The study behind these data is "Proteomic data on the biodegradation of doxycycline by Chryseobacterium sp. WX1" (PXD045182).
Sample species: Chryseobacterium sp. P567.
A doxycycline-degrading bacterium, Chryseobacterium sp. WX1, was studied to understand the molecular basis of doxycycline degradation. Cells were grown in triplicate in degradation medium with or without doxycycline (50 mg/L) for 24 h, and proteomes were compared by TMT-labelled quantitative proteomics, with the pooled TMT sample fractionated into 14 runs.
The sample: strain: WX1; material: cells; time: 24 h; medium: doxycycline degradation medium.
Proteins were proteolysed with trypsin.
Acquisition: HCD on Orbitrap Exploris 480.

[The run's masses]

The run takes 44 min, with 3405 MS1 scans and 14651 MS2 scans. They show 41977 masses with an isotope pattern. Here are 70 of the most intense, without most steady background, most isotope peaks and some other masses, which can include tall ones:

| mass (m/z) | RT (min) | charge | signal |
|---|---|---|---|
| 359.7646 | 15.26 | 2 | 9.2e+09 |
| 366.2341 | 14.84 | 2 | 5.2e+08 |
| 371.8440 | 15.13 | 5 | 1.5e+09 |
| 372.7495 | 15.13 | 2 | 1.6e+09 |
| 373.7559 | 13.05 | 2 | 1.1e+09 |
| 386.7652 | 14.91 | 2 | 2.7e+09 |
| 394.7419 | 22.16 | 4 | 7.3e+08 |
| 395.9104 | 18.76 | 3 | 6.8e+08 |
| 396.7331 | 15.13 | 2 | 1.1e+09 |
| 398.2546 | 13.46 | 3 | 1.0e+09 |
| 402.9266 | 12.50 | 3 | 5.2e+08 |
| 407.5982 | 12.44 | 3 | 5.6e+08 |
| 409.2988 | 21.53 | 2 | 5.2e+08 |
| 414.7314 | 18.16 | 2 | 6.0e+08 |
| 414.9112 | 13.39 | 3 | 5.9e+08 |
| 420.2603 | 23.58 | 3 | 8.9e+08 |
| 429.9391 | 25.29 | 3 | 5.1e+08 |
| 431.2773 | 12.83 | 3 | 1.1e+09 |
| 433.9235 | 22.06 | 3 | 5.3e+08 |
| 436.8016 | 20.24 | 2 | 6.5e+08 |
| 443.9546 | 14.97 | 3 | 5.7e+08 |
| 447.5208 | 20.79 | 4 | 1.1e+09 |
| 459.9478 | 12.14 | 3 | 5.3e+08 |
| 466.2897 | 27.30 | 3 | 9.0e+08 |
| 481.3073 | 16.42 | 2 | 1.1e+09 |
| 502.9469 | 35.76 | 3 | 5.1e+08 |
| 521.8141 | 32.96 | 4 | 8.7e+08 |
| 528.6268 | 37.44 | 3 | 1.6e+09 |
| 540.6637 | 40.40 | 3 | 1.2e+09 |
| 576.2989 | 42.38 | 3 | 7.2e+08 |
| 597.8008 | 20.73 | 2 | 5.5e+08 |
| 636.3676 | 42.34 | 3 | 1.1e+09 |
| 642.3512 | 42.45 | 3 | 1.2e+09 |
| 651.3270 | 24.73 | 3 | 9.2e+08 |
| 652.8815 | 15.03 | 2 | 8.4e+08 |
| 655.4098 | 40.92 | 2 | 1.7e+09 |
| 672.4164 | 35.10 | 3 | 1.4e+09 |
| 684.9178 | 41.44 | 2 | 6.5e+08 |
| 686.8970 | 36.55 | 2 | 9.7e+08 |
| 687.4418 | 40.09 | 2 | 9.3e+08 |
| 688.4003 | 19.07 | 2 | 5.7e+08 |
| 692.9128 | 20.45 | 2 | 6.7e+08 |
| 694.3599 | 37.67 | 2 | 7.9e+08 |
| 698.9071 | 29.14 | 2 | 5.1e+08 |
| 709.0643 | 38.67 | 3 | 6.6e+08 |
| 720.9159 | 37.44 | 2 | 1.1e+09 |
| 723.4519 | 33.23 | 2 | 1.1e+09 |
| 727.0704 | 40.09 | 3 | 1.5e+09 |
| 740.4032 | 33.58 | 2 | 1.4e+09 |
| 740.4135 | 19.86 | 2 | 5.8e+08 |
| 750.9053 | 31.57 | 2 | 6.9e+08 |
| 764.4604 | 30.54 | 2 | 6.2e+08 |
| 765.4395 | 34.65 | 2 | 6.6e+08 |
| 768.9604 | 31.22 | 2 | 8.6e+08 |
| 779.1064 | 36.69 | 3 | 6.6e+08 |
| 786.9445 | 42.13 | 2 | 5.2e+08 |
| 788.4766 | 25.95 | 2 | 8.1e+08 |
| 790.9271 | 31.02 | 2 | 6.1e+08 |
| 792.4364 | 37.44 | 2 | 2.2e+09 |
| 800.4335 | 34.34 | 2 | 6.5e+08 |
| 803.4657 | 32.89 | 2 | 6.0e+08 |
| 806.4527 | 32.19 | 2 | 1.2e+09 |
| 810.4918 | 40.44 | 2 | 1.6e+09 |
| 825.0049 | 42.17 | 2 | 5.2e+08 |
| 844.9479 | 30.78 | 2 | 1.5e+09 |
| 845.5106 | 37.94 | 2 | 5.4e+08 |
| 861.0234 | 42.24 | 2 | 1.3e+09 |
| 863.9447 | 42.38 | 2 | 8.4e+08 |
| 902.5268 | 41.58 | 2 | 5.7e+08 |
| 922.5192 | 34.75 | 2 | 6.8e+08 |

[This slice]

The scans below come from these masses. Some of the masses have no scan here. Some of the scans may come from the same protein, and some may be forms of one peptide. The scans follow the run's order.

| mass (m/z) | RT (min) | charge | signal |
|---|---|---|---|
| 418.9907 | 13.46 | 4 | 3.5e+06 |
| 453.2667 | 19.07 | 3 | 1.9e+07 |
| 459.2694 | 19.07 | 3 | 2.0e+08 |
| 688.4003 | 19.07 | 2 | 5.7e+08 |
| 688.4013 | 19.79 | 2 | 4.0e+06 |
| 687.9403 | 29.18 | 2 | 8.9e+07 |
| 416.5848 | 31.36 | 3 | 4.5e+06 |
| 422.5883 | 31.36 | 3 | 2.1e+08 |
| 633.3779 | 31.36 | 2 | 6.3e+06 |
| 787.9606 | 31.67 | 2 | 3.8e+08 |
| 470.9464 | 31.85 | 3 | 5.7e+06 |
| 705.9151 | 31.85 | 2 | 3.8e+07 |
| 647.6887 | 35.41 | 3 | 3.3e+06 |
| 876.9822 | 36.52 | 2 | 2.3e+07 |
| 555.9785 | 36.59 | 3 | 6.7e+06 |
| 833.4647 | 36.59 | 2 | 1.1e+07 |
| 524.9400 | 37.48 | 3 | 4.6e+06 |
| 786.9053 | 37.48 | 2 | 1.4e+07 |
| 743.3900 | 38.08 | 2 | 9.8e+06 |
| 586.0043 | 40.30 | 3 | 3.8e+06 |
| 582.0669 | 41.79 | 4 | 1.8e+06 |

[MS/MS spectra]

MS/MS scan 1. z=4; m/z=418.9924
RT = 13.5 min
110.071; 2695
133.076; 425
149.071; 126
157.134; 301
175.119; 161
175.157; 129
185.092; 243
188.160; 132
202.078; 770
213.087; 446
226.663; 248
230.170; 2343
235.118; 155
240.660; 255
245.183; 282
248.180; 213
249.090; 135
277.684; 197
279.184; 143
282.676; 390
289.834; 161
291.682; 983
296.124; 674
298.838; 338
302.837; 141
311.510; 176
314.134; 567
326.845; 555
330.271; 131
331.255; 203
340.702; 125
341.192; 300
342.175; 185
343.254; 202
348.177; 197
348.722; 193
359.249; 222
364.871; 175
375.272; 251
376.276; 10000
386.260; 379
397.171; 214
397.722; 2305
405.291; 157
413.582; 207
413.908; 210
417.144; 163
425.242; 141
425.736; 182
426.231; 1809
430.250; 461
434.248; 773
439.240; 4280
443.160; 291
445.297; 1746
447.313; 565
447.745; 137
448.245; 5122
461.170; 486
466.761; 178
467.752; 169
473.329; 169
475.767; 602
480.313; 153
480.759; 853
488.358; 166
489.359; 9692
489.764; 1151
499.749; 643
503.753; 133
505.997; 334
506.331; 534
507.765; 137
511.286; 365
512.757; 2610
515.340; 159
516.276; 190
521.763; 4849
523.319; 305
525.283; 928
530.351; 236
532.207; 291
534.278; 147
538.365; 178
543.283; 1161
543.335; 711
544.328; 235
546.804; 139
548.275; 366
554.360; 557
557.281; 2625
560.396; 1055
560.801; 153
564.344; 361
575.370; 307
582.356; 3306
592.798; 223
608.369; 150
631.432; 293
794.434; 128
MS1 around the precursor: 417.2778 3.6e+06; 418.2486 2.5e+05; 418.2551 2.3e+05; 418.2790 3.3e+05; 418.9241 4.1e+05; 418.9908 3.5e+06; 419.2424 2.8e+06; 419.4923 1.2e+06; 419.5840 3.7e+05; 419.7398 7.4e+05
Fragment ions:
| m/z | ion |
|---|---|
| 376.276 | y1 |
| 489.359 | y2 |
| 448.245 | b6++ |
| 521.763 | b7++ |
| 439.240 | b6-H2O++ |
| 582.356 | b3 |
| 110.071 | imm H |
| 557.281 | b8++ |
| 512.757 | b7-H2O++ |
| 230.170 | cleaved tag |
| 397.722 | b5++ |
| 445.297 | b2 |
| 560.396 | y3 |
| 291.682 | b3++ |
| 296.124 | internal PDT-H2O |
| 314.134 | internal PDT |
| 554.360 | a3 |
| 461.170 | internal PDTM[Oxidation] |
| 213.087 | internal PD |
| 282.676 | b3-H2O++ |
| 548.275 | b8-H2O++ |
| 564.344 | b3-H2O |
| 631.432 | y4 |
| 532.207 | internal PDTM[Oxidation]A |
| 245.183 | y2++ |
| 185.092 | internal PD-CO |
| 592.798 | b9++ |
| 359.249 | y1-NH3 |
| 348.177 | b7+++ |
| 235.118 | internal HP |
| 249.090 | internal TM[Oxidation] |
| 794.434 | b5 |
Best match: SK[TMT6plex]HPDTM[Oxidation]AAIK[TMT6plex], confident

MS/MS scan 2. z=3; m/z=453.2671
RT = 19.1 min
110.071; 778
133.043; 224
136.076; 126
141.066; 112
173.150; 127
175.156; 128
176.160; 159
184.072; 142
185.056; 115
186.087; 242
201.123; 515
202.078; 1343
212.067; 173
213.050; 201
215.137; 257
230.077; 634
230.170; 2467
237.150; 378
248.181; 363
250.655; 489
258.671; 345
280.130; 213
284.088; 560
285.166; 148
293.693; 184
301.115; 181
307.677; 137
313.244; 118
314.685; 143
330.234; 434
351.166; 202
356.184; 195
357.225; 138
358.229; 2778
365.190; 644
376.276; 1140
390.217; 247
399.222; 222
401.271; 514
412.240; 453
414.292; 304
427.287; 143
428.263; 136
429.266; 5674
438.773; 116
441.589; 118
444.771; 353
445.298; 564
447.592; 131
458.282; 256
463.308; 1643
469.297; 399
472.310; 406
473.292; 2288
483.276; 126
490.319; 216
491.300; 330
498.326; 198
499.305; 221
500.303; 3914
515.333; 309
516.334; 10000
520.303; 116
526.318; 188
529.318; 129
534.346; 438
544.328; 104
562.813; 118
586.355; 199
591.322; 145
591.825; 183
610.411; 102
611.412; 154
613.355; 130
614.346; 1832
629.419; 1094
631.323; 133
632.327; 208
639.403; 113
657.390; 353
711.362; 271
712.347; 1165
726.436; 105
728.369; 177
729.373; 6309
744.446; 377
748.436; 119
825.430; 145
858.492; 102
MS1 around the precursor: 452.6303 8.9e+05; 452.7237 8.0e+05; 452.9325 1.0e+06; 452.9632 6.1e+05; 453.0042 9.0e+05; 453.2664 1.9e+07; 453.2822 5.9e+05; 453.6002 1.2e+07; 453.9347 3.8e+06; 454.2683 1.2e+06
Fragment ions: no ion series assigned
Best match: not identified

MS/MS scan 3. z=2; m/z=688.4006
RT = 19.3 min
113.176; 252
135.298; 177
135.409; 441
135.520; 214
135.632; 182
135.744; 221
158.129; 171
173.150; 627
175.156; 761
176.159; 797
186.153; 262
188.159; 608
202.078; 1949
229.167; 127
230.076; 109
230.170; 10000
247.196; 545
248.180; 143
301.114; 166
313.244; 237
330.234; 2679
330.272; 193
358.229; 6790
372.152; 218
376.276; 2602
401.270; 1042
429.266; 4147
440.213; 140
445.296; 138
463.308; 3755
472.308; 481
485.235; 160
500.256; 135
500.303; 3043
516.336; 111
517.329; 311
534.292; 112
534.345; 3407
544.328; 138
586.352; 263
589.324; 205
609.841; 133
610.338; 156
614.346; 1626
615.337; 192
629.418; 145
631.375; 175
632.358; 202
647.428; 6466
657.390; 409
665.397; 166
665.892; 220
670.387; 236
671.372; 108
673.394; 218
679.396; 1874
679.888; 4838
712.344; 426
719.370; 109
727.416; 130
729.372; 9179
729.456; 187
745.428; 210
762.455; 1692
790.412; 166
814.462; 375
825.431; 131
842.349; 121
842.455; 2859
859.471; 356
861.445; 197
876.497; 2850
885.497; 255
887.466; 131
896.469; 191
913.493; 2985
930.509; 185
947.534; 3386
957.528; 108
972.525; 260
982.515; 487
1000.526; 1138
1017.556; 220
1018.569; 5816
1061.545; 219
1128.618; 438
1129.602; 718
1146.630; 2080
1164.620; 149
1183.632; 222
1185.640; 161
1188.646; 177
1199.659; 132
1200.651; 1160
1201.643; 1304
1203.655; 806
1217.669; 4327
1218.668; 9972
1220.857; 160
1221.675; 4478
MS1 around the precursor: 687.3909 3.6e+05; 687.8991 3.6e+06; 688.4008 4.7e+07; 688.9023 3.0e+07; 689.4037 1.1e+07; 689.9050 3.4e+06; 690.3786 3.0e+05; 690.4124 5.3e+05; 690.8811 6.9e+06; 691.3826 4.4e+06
Fragment ions:
| m/z | ion |
|---|---|
| 230.170 | cleaved tag |
| 729.372 | b5 |
| 358.229 | b1 |
| 647.428 | y4 |
| 1018.569 | y8 |
| 679.888 | prec-NH3++ |
| 429.266 | b2 |
| 463.308 | y2 |
| 534.345 | y3 |
| 947.534 | y7 |
| 500.303 | b3 |
| 913.493 | b7 |
| 842.455 | b6 |
| 876.497 | y6 |
| 330.234 | a1 |
| 376.276 | y1 |
| 679.396 | prec-H2O++ |
| 762.455 | y5 |
| 614.346 | b4 |
| 1000.526 | b8 |
| 401.270 | a2 |
| 982.515 | b8-H2O |
| 472.308 | a3 |
| 712.344 | b5-NH3 |
| 814.462 | a6 |
| 859.471 | y6-NH3 |
| 586.352 | a4 |
| 972.525 | a8 |
| 885.497 | a7 |
| 372.152 | internal AAND |
| 745.428 | y5-NH3 |
| 896.469 | b7-NH3 |
| 930.509 | y7-NH3 |
| 301.114 | internal AND |
| 629.418 | y4-H2O |
| 445.296 | y2-H2O |
| 825.431 | b6-NH3 |
| 516.336 | y3-H2O |
| 230.076 | internal ND |
Best match: [TMT6plex]-QAANDLASK[TMT6plex], confident

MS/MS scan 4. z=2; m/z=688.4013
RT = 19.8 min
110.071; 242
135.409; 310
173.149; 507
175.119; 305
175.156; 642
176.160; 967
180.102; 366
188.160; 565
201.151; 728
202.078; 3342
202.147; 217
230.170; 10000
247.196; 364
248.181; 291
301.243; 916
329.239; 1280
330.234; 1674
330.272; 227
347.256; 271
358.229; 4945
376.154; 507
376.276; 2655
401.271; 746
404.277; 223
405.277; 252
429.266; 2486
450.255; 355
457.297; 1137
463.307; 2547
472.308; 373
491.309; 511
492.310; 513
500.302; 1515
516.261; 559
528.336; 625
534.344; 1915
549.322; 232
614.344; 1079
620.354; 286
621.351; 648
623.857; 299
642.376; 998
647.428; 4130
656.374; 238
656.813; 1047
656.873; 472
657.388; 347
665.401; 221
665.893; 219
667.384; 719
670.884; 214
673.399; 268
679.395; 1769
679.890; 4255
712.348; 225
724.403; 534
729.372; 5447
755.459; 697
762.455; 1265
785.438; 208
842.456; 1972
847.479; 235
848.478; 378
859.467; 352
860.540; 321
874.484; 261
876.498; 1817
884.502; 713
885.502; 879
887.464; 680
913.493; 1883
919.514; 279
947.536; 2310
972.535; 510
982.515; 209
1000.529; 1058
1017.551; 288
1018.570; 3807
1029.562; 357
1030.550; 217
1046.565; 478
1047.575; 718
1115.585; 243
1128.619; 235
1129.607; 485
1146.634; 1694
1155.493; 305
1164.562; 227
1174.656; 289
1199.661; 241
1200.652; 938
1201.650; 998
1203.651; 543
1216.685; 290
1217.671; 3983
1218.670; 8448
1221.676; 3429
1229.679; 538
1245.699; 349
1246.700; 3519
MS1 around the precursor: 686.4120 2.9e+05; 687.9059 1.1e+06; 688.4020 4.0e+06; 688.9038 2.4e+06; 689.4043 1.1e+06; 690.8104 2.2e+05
Same precursor as scan 3. The peaks in common include that scan's y1, y2, y3, y4, y5, y6, y7 and y8.
Fragment ions:
| m/z | ion |
|---|---|
| 230.170 | cleaved tag |
| 729.372 | b5 |
| 358.229 | b1 |
| 679.890 | prec-NH3++ |
| 647.428 | y4 |
| 1018.570 | y8 |
| 376.276 | y1 |
| 463.307 | y2 |
| 429.266 | b2 |
| 947.536 | y7 |
| 842.456 | b6 |
| 534.344 | y3 |
| 913.493 | b7 |
| 876.498 | y6 |
| 679.395 | prec-H2O++ |
| 330.234 | a1 |
| 500.302 | b3 |
| 762.455 | y5 |
| 614.344 | b4 |
| 1000.529 | b8 |
| 885.502 | a7 |
| 401.271 | a2 |
| 972.535 | a8 |
| 472.308 | a3 |
| 859.467 | y6-NH3 |
| 712.348 | b5-NH3 |
| 982.515 | b8-H2O |
Best match: [TMT6plex]-QAANDLASK[TMT6plex], confident

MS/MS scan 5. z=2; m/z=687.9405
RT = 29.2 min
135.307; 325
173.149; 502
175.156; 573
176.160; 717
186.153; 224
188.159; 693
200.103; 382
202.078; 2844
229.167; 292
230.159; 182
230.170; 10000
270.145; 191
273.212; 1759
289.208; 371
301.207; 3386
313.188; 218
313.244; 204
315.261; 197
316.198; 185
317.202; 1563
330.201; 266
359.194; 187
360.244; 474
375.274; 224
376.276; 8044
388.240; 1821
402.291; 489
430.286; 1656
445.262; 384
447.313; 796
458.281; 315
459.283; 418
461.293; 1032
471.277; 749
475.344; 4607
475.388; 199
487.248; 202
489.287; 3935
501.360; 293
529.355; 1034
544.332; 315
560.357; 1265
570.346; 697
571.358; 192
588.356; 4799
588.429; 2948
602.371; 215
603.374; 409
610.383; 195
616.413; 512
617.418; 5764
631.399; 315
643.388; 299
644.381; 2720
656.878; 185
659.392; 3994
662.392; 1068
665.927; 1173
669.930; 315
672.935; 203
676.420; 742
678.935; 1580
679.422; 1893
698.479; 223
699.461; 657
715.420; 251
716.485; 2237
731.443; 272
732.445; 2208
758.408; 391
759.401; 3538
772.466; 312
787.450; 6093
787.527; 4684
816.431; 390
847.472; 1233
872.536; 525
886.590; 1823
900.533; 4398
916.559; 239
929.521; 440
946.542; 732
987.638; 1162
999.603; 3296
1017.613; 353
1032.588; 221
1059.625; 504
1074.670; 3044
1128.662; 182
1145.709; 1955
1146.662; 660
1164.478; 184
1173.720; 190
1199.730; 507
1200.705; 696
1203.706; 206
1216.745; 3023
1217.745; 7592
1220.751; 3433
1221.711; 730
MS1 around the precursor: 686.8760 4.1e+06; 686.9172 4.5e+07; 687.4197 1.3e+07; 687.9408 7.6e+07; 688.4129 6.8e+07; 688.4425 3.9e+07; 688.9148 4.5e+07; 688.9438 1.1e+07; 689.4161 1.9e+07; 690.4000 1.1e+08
Fragment ions:
| m/z | ion |
|---|---|
| 230.170 | cleaved tag |
| 376.276 | y1 |
| 787.450 | b6 |
| 588.356 | b4 |
| 787.527 | y5 |
| 475.344 | y2 |
| 900.533 | b7 |
| 659.392 | b5 |
| 489.287 | b3 |
| 301.207 | b1 |
| 999.603 | b8 |
| 1074.670 | y8 |
| 588.429 | y3 |
| 716.485 | y4 |
| 679.422 | prec-NH3++ |
| 886.590 | y6 |
| 388.240 | b2 |
| 273.212 | a1 |
| 678.935 | prec-H2O++ |
| 560.357 | a4 |
| 987.638 | y7 |
| 461.293 | a3 |
| 471.277 | b3-H2O |
| 570.346 | b4-H2O |
| 699.461 | y4-NH3 |
| 872.536 | a7 |
| 360.244 | a2 |
| 200.103 | internal AQ |
| 631.399 | a5 |
| 698.479 | y4-H2O |
| 313.188 | internal AQI |
| 359.194 | internal STVA |
Best match: [TMT6plex]-ASTVAQIVK[TMT6plex], confident

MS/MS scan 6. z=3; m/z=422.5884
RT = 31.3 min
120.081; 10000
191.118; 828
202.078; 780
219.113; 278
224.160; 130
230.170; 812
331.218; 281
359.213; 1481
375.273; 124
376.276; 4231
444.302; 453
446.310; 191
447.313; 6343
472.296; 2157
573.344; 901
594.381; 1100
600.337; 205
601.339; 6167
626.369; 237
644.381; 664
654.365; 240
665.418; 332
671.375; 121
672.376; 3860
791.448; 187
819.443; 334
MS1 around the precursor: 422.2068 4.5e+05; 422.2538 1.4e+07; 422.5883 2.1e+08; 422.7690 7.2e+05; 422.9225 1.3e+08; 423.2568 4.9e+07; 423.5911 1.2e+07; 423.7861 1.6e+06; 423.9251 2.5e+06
Fragment ions:
| m/z | ion |
|---|---|
| 120.081 | imm F |
| 447.313 | y2 |
| 601.339 | b3 |
| 376.276 | y1 |
| 672.376 | b4 |
| 472.296 | b2 |
| 359.213 | b1 |
| 594.381 | y3 |
| 573.344 | a3 |
| 191.118 | internal AF-CO |
| 230.170 | cleaved tag |
| 644.381 | a4 |
| 444.302 | a2 |
| 819.443 | b5 |
| 665.418 | y4 |
| 331.218 | a1 |
| 219.113 | internal AF |
| 654.365 | b4-H2O |
| 791.448 | a5 |
| 224.160 | y2++ |
Best match: [TMT6plex]-ELEAFAK[TMT6plex], confident

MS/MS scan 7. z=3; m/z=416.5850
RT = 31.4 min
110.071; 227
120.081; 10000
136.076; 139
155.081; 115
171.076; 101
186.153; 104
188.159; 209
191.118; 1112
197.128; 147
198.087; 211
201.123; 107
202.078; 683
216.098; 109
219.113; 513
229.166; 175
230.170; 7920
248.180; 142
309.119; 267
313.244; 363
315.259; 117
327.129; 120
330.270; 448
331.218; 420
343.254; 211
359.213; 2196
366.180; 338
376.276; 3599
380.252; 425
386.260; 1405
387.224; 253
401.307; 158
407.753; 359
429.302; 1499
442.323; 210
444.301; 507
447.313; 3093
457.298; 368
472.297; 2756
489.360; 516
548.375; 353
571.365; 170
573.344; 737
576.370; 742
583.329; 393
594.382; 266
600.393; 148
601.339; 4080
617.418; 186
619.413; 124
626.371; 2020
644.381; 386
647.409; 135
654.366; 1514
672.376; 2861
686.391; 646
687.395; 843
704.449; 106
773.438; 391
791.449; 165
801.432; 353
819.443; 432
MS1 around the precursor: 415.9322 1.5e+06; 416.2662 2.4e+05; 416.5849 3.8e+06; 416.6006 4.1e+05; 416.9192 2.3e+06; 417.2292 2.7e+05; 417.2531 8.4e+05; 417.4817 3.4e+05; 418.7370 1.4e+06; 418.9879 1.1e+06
Fragment ions: no ion series assigned
Best match: none found

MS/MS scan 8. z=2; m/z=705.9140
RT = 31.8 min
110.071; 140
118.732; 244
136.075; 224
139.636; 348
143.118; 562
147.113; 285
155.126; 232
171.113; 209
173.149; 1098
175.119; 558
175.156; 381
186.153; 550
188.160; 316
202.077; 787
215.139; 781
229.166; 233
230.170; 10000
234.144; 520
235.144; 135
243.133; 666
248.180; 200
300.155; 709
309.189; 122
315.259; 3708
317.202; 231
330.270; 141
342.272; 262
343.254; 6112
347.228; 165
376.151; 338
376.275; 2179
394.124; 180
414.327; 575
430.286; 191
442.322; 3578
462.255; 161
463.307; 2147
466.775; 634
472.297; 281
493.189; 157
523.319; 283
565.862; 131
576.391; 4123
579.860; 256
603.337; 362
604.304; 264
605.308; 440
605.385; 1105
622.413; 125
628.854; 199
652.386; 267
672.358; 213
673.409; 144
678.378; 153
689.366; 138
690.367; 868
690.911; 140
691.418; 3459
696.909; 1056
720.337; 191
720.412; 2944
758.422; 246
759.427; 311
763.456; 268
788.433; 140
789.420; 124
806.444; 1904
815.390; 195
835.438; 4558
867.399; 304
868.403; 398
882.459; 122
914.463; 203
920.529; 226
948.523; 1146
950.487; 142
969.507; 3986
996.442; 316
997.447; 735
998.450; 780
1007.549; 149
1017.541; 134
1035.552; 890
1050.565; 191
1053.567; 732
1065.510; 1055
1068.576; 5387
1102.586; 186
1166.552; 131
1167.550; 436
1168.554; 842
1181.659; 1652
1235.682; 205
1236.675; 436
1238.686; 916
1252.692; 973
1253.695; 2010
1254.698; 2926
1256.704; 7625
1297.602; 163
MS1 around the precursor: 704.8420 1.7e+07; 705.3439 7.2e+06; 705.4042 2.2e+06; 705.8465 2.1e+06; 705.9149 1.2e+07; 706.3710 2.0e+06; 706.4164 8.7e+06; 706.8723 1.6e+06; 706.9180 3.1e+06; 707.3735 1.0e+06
Fragment ions:
| m/z | ion |
|---|---|
| 230.170 | cleaved tag |
| 343.254 | b1 |
| 1068.576 | y7 |
| 835.438 | b5 |
| 576.391 | y3 |
| 969.507 | y6 |
| 315.259 | a1 |
| 442.322 | b2 |
| 691.418 | y4 |
| 720.412 | b4 |
| 376.275 | y1 |
| 463.307 | y2 |
| 806.444 | y5 |
| 948.523 | b6 |
| 605.385 | b3 |
| 696.909 | prec-H2O++ |
| 1035.552 | b7 |
| 414.327 | a2 |
| 920.529 | a6 |
| 136.075 | imm Y |
| 1050.565 | y7-H2O |
| 394.124 | internal YDD |
| 493.189 | internal VYDD |
| 673.409 | y4-H2O |
| 788.433 | y5-H2O |
| 1017.541 | b7-H2O |
| 789.420 | y5-NH3 |
Best match: [TMT6plex]-IVYDDLSK[TMT6plex], confident

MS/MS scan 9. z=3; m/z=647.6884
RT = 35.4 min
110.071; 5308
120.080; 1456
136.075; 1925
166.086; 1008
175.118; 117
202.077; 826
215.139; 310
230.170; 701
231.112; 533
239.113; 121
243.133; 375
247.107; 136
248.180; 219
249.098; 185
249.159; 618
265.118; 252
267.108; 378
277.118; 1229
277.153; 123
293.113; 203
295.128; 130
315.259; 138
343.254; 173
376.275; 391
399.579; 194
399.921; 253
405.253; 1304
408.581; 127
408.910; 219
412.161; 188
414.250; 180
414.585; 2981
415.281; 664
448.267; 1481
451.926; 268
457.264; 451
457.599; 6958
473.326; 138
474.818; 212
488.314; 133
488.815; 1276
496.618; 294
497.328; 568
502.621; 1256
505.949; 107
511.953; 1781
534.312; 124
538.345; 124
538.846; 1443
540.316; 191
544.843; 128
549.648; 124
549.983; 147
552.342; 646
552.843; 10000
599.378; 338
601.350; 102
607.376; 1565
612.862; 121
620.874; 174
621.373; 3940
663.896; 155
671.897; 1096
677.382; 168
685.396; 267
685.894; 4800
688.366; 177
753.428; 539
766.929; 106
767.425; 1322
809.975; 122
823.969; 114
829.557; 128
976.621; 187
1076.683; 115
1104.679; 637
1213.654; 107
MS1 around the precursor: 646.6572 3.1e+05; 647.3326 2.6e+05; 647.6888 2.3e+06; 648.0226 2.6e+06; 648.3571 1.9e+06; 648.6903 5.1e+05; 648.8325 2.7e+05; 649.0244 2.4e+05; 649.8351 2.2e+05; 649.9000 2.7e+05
Fragment ions:
| m/z | ion |
|---|---|
| 552.843 | b5++ |
| 110.071 | imm H |
| 685.894 | b7++ |
| 621.373 | b6++ |
| 136.075 | imm Y |
| 120.080 | imm F |
| 767.425 | b8++ |
| 488.815 | b4++ |
| 277.118 | y2-H2O |
| 166.086 | y1 |
| 230.170 | cleaved tag |
| 415.281 | b3++ |
| 1104.679 | b5 |
| 249.159 | internal YI-CO |
| 267.108 | internal HE |
| 243.133 | internal IE |
| 215.139 | internal IE-CO |
| 265.118 | internal EY-CO |
| 293.113 | internal EY |
| 976.621 | b4 |
| 249.098 | internal HE-H2O |
| 343.254 | b1 |
| 677.382 | b7-NH3++ |
| 315.259 | a1 |
| 295.128 | y2 |
| 829.557 | b3 |
| 277.153 | internal YI |
| 239.113 | internal HE-CO |
| 612.862 | b6-NH3++ |
| 1076.683 | a5 |
| 823.969 | b9++ |
Best match: [TMT6plex]-IK[TMT6plex]EFQHEYIEF, confident

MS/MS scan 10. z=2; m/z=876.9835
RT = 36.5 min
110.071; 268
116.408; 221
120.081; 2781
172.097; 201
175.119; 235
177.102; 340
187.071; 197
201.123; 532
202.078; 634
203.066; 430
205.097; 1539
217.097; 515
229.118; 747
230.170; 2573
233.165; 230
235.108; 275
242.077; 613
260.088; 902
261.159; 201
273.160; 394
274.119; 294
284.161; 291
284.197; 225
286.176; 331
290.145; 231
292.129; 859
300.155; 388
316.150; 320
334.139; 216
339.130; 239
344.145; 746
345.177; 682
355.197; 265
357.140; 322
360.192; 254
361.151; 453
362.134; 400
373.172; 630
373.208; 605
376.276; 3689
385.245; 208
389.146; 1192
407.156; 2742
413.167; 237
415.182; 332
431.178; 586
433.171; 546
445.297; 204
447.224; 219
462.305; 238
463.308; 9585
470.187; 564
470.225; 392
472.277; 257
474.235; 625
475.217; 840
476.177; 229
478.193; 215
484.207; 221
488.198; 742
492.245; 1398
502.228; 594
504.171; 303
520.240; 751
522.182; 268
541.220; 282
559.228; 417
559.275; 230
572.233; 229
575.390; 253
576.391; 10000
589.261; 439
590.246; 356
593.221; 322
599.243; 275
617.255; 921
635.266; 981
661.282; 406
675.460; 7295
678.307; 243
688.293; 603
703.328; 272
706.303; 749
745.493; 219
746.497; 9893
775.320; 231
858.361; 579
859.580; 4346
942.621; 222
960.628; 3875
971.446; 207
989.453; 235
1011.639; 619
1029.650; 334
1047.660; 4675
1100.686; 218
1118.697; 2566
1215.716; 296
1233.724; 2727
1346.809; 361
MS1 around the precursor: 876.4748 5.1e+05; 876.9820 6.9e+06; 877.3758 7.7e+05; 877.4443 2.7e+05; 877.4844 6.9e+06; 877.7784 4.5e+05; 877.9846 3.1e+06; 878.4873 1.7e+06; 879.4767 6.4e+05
Fragment ions:
| m/z | ion |
|---|---|
| 576.391 | y3 |
| 746.497 | y5 |
| 463.308 | y2 |
| 675.460 | y4 |
| 1047.660 | y8 |
| 859.580 | y6 |
| 960.628 | y7 |
| 376.276 | y1 |
| 120.081 | imm F |
| 407.156 | b4 |
| 1233.724 | y10 |
| 230.170 | cleaved tag |
| 1118.697 | y9 |
| 205.097 | b2 |
| 492.245 | a5 |
| 389.146 | b4-H2O |
| 635.266 | b6 |
| 617.255 | b6-H2O |
| 260.088 | internal GSD |
| 292.129 | b3 |
| 520.240 | b5 |
| 706.303 | b7 |
| 229.118 | internal DL |
| 344.145 | internal DLD |
| 373.172 | internal GSDL |
| 242.077 | internal GSD-H2O |
| 373.208 | internal ASTL |
| 688.293 | b7-H2O |
| 502.228 | b5-H2O |
| 431.178 | internal SDLD |
| 201.123 | internal IS |
| 203.066 | internal SD |
| 300.155 | internal LDA |
| 1346.809 | y11 |
| 177.102 | a2 |
| 1029.650 | y8-H2O |
| 415.182 | internal DLDA |
| 286.176 | internal TLA |
| 316.150 | internal SDL |
| 1215.716 | y10-H2O |
| 274.119 | b3-H2O |
| 678.307 | a7 |
| 989.453 | b10-H2O |
| 775.320 | b8-H2O |
| 284.197 | internal LAV |
| 942.621 | y7-H2O |
| 1100.686 | y9-H2O |
| 385.245 | internal TLAV |
| 445.297 | y2-H2O |
| 187.071 | internal DA |
Best match: FGSDLDASTLAVISK[TMT6plex], confident

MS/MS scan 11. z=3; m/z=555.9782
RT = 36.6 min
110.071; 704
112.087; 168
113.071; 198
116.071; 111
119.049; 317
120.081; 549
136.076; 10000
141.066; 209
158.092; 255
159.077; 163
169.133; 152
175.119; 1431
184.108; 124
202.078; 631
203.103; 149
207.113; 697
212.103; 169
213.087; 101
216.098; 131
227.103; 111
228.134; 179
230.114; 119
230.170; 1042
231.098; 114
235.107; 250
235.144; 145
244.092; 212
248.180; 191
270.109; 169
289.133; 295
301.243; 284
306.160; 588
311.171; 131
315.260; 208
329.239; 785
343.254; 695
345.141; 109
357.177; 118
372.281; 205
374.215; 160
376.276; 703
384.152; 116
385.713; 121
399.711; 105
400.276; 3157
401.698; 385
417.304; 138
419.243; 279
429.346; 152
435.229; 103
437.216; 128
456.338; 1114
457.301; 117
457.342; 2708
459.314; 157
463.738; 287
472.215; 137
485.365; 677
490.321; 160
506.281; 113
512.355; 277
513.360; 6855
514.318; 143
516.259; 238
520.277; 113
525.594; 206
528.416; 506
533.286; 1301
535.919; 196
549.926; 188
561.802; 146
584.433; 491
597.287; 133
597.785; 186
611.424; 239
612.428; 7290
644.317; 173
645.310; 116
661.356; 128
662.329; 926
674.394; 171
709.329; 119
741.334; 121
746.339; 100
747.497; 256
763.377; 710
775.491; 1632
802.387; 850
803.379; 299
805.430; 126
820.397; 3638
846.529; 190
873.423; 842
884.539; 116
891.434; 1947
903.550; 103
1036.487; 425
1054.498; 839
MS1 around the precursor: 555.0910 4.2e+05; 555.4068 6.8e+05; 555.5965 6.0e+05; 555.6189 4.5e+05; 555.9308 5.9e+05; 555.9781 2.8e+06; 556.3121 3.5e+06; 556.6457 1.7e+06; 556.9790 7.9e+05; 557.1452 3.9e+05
Fragment ions:
| m/z | ion |
|---|---|
| 136.076 | imm Y |
| 612.428 | b4 |
| 513.360 | b3 |
| 820.397 | y7 |
| 400.276 | b2 |
| 891.434 | y8 |
| 775.491 | b5 |
| 175.119 | y1 |
| 533.286 | y4 |
| 230.170 | cleaved tag |
| 662.329 | y5 |
| 802.387 | y7-H2O |
| 873.423 | y8-H2O |
| 1054.498 | y9 |
| 329.239 | b1 |
| 763.377 | y6 |
| 207.113 | internal YA-CO |
| 485.365 | a3 |
| 306.160 | y2 |
| 584.433 | a4 |
| 1036.487 | y9-H2O |
| 401.698 | y7-H2O++ |
| 803.379 | y7-NH3 |
| 289.133 | y2-NH3 |
| 301.243 | a1 |
| 419.243 | y3 |
| 747.497 | a5 |
| 158.092 | y1-NH3 |
| 235.107 | internal YA |
| 516.259 | y4-NH3 |
| 244.092 | internal EN |
| 141.066 | internal GT-H2O |
| 372.281 | a2 |
| 846.529 | b6 |
| 228.134 | internal NL |
| 644.317 | y5-H2O |
| 212.103 | internal AGT-H2O |
| 112.087 | imm R-NH3 |
| 159.077 | internal GT |
| 203.103 | internal TE-CO |
| 216.098 | internal EN-CO |
| 437.216 | y8-H2O++ |
| 230.114 | internal AGT |
| 357.177 | internal ENL |
| 231.098 | internal TE |
| 345.141 | internal TEN |
| 903.550 | b7 |
| 213.087 | internal TE-H2O |
Best match: [TMT6plex]-VAIVYAGTENLMR, confident

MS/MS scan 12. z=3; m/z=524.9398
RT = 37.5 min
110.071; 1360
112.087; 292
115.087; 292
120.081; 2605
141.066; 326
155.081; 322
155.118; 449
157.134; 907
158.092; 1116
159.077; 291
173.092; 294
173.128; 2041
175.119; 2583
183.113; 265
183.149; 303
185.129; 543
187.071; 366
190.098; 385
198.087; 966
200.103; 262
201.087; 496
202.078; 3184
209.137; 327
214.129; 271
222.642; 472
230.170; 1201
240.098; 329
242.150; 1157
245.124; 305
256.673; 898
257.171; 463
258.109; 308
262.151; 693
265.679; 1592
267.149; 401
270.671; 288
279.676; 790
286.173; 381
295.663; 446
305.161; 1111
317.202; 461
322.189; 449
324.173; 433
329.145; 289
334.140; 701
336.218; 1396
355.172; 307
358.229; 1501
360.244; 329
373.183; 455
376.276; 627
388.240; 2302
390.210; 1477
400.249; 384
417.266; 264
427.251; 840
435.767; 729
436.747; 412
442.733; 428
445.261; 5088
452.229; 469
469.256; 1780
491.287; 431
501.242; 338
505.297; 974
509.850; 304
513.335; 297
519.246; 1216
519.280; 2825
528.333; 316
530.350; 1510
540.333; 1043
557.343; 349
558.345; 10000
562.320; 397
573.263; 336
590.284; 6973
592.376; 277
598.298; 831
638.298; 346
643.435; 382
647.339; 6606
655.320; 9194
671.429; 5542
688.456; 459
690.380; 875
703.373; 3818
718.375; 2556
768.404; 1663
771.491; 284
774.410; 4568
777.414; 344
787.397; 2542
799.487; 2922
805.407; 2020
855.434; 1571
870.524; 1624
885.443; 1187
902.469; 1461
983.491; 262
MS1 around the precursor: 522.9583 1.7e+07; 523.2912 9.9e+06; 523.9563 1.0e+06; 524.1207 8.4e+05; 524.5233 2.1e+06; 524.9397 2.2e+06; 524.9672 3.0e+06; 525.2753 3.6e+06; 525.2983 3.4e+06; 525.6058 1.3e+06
Fragment ions:
| m/z | ion |
|---|---|
| 655.320 | y5 |
| 647.339 | b5 |
| 519.280 | b3 |
| 120.081 | imm F |
| 175.119 | y1 |
| 718.375 | b6 |
| 787.397 | b7-H2O |
| 388.240 | b2 |
| 805.407 | b7 |
| 469.256 | y3 |
| 768.404 | y6 |
| 855.434 | y7 |
| 230.170 | cleaved tag |
| 158.092 | y1-NH3 |
| 305.161 | y2-NH3 |
| 690.380 | a6 |
| 598.298 | y4 |
| 334.140 | internal GEF |
| 452.229 | y3-NH3 |
| 317.202 | b1 |
| 322.189 | y2 |
| 491.287 | a3 |
| 638.298 | y5-NH3 |
| 777.414 | a7 |
| 360.244 | a2 |
| 112.087 | imm R-NH3 |
| 200.103 | internal AGA |
| 983.491 | y9 |
Best match: [TMT6plex]-SAMAGASIGEFFR, confident

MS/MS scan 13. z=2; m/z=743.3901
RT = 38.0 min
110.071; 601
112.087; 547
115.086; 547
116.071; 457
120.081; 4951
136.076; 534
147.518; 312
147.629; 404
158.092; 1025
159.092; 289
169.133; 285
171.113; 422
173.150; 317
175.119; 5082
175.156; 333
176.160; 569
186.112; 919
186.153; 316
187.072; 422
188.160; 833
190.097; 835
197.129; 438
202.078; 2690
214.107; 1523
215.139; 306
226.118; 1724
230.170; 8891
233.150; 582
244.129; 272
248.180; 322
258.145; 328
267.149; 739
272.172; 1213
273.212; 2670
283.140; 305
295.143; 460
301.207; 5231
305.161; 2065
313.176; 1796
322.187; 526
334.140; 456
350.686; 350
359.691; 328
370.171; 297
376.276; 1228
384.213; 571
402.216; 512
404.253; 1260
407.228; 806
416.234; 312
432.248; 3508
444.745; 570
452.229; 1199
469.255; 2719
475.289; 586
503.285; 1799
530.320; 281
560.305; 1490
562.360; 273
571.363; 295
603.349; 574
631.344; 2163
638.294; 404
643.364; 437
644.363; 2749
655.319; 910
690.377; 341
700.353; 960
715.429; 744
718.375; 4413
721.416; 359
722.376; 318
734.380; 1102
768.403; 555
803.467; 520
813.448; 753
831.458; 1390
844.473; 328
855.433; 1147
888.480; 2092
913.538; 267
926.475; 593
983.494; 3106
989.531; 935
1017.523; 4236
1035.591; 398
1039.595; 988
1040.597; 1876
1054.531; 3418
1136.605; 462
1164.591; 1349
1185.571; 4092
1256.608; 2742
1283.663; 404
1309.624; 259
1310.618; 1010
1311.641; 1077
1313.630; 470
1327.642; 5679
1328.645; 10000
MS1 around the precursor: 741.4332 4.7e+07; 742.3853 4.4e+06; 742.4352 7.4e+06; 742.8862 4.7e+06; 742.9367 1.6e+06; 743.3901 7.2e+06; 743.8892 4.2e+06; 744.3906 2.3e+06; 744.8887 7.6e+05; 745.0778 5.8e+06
Relative to scan 12, this peptide measures about 87.03 Da lighter. Shared peaks include scan 12's y1, y2, y3, y5, y6, y7 and y9. Shifted by that mass: scan 12's b2 to 301.207 (b1 here), b3 to 432.248 (b2 here), b5 to 560.305 (b4 here), b6 to 631.344 (b5 here), b7 to 718.375 (b6 here).
Fragment ions:
| m/z | ion |
|---|---|
| 230.170 | cleaved tag |
| 301.207 | b1 |
| 175.119 | y1 |
| 120.081 | imm F |
| 718.375 | b6 |
| 1017.523 | b9 |
| 1185.571 | y11 |
| 432.248 | b2 |
| 1054.531 | y10 |
| 983.494 | y9 |
| 469.255 | y3 |
| 273.212 | a1 |
| 631.344 | b5 |
| 888.480 | b8 |
| 305.161 | y2-NH3 |
| 503.285 | b3 |
| 560.305 | b4 |
| 831.458 | b7 |
| 1164.591 | b10 |
| 404.253 | a2 |
| 452.229 | y3-NH3 |
| 855.433 | y7 |
| 734.380 | prec-H2O++ |
| 158.092 | y1-NH3 |
| 989.531 | a9 |
| 655.319 | y5 |
| 813.448 | b7-H2O |
| 267.149 | internal FF-CO |
| 926.475 | y8 |
| 475.289 | a3 |
| 603.349 | a5 |
| 768.403 | y6 |
| 112.087 | imm R-NH3 |
| 322.187 | y2 |
| 803.467 | a7 |
| 295.143 | internal FF |
| 334.140 | internal GEF |
| 171.113 | internal IG |
| 187.072 | internal GE |
| 638.294 | y5-NH3 |
| 690.377 | a6 |
| 258.145 | internal SIG |
Best match: [TMT6plex]-AMAGASIGEFFR, confident

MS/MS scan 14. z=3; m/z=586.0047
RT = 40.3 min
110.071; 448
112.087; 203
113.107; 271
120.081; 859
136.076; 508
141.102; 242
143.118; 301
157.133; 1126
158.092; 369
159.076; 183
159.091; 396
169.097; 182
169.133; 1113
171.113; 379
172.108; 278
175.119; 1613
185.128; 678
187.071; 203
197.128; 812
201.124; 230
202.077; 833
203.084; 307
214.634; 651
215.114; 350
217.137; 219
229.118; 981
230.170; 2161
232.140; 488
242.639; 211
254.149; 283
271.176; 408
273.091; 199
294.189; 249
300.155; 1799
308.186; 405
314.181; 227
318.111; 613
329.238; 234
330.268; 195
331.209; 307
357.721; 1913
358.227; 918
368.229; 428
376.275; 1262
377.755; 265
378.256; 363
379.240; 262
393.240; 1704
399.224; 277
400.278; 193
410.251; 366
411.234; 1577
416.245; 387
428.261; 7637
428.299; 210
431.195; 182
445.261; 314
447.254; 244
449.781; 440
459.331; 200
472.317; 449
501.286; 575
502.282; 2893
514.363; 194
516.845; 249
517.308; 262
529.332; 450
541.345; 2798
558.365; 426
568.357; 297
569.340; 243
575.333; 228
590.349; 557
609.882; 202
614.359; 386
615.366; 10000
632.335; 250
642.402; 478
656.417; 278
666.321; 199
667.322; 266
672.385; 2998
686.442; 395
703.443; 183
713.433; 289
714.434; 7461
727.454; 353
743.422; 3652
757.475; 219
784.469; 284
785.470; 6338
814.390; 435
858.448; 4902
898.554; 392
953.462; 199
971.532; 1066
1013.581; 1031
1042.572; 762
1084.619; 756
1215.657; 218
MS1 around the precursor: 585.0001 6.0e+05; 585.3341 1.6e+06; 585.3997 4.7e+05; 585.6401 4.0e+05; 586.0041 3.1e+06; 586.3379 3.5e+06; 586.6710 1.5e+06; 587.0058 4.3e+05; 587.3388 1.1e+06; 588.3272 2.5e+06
Fragment ions:
| m/z | ion |
|---|---|
| 615.366 | b4 |
| 428.261 | y4 |
| 714.434 | b5 |
| 785.470 | b6 |
| 858.448 | y8 |
| 743.422 | y7 |
| 672.385 | y6 |
| 502.282 | b3 |
| 541.345 | y5 |
| 230.170 | cleaved tag |
| 300.155 | internal AID |
| 175.119 | y1 |
| 411.234 | y4-NH3 |
| 157.133 | internal AI-CO |
| 169.133 | internal PV-CO |
| 971.532 | y9 |
| 1013.581 | b8 |
| 229.118 | internal ID |
| 358.227 | b1 |
| 197.128 | internal PV |
| 1042.572 | y10 |
| 1084.619 | b9 |
| 185.128 | internal AI |
| 214.634 | y4++ |
| 318.111 | internal DAM |
| 232.140 | y2 |
| 271.176 | y5++ |
| 686.442 | a5 |
| 898.554 | b7 |
| 171.113 | internal GI |
| 158.092 | y1-NH3 |
| 410.251 | y4-H2O |
| 215.114 | y2-NH3 |
| 445.261 | b2 |
| 203.084 | internal AM |
| 331.209 | y3 |
| 143.118 | internal GI-CO |
| 254.149 | internal PVG |
| 399.224 | internal VAID |
| 201.124 | internal ID-CO |
| 314.181 | y3-NH3 |
| 757.475 | a6 |
| 1215.657 | b10 |
| 187.071 | internal DA |
| 112.087 | imm R-NH3 |
| 159.076 | internal DA-CO |
| 431.195 | internal IDAM |
Best match: [TMT6plex]-QSGIVAIDAMIPVGR, confident

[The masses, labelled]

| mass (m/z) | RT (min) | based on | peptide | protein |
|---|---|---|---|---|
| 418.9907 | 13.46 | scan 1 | SK[TMT6plex]HPDTM[Oxidation]AAIK[TMT6plex] | atpA |
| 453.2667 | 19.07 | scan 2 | unknown | - |
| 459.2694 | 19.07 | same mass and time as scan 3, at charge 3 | [TMT6plex]-QAANDLASK[TMT6plex] | atpA |
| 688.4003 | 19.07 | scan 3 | [TMT6plex]-QAANDLASK[TMT6plex] | atpA |
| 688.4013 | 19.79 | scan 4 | [TMT6plex]-QAANDLASK[TMT6plex] | atpA |
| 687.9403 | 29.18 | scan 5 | [TMT6plex]-ASTVAQIVK[TMT6plex] | atpA |
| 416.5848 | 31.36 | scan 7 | unknown | - |
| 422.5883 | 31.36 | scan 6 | [TMT6plex]-ELEAFAK[TMT6plex] | atpA |
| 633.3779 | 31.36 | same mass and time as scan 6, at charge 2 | [TMT6plex]-ELEAFAK[TMT6plex] | atpA |
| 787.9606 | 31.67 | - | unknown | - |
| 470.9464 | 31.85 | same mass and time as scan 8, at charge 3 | [TMT6plex]-IVYDDLSK[TMT6plex] | atpA |
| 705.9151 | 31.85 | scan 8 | [TMT6plex]-IVYDDLSK[TMT6plex] | atpA |
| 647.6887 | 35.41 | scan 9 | [TMT6plex]-IK[TMT6plex]EFQHEYIEF | atpA |
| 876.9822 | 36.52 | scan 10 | FGSDLDASTLAVISK[TMT6plex] | atpA |
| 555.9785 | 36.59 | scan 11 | [TMT6plex]-VAIVYAGTENLMR | atpA |
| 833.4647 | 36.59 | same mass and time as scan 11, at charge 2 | [TMT6plex]-VAIVYAGTENLMR | atpA |
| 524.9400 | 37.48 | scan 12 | [TMT6plex]-SAMAGASIGEFFR | atpA |
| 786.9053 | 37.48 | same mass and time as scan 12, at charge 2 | [TMT6plex]-SAMAGASIGEFFR | atpA |
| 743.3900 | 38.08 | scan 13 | [TMT6plex]-AMAGASIGEFFR | atpA |
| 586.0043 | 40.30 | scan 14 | [TMT6plex]-QSGIVAIDAMIPVGR | atpA |
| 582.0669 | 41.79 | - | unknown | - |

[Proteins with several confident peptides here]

- Scans 1, 3, 4, 5, 6, 8, 9, 10, 11, 12, 13 and 14: 11 peptides of ATP synthase subunit alpha (atpA, A0A411DI82, Chryseobacterium indologenes). These scans cover residues 149-163, 209-217, 245-257, 265-272, 416-437, 459-471, 478-488, 491-501 and 515-523 of its 525 residues.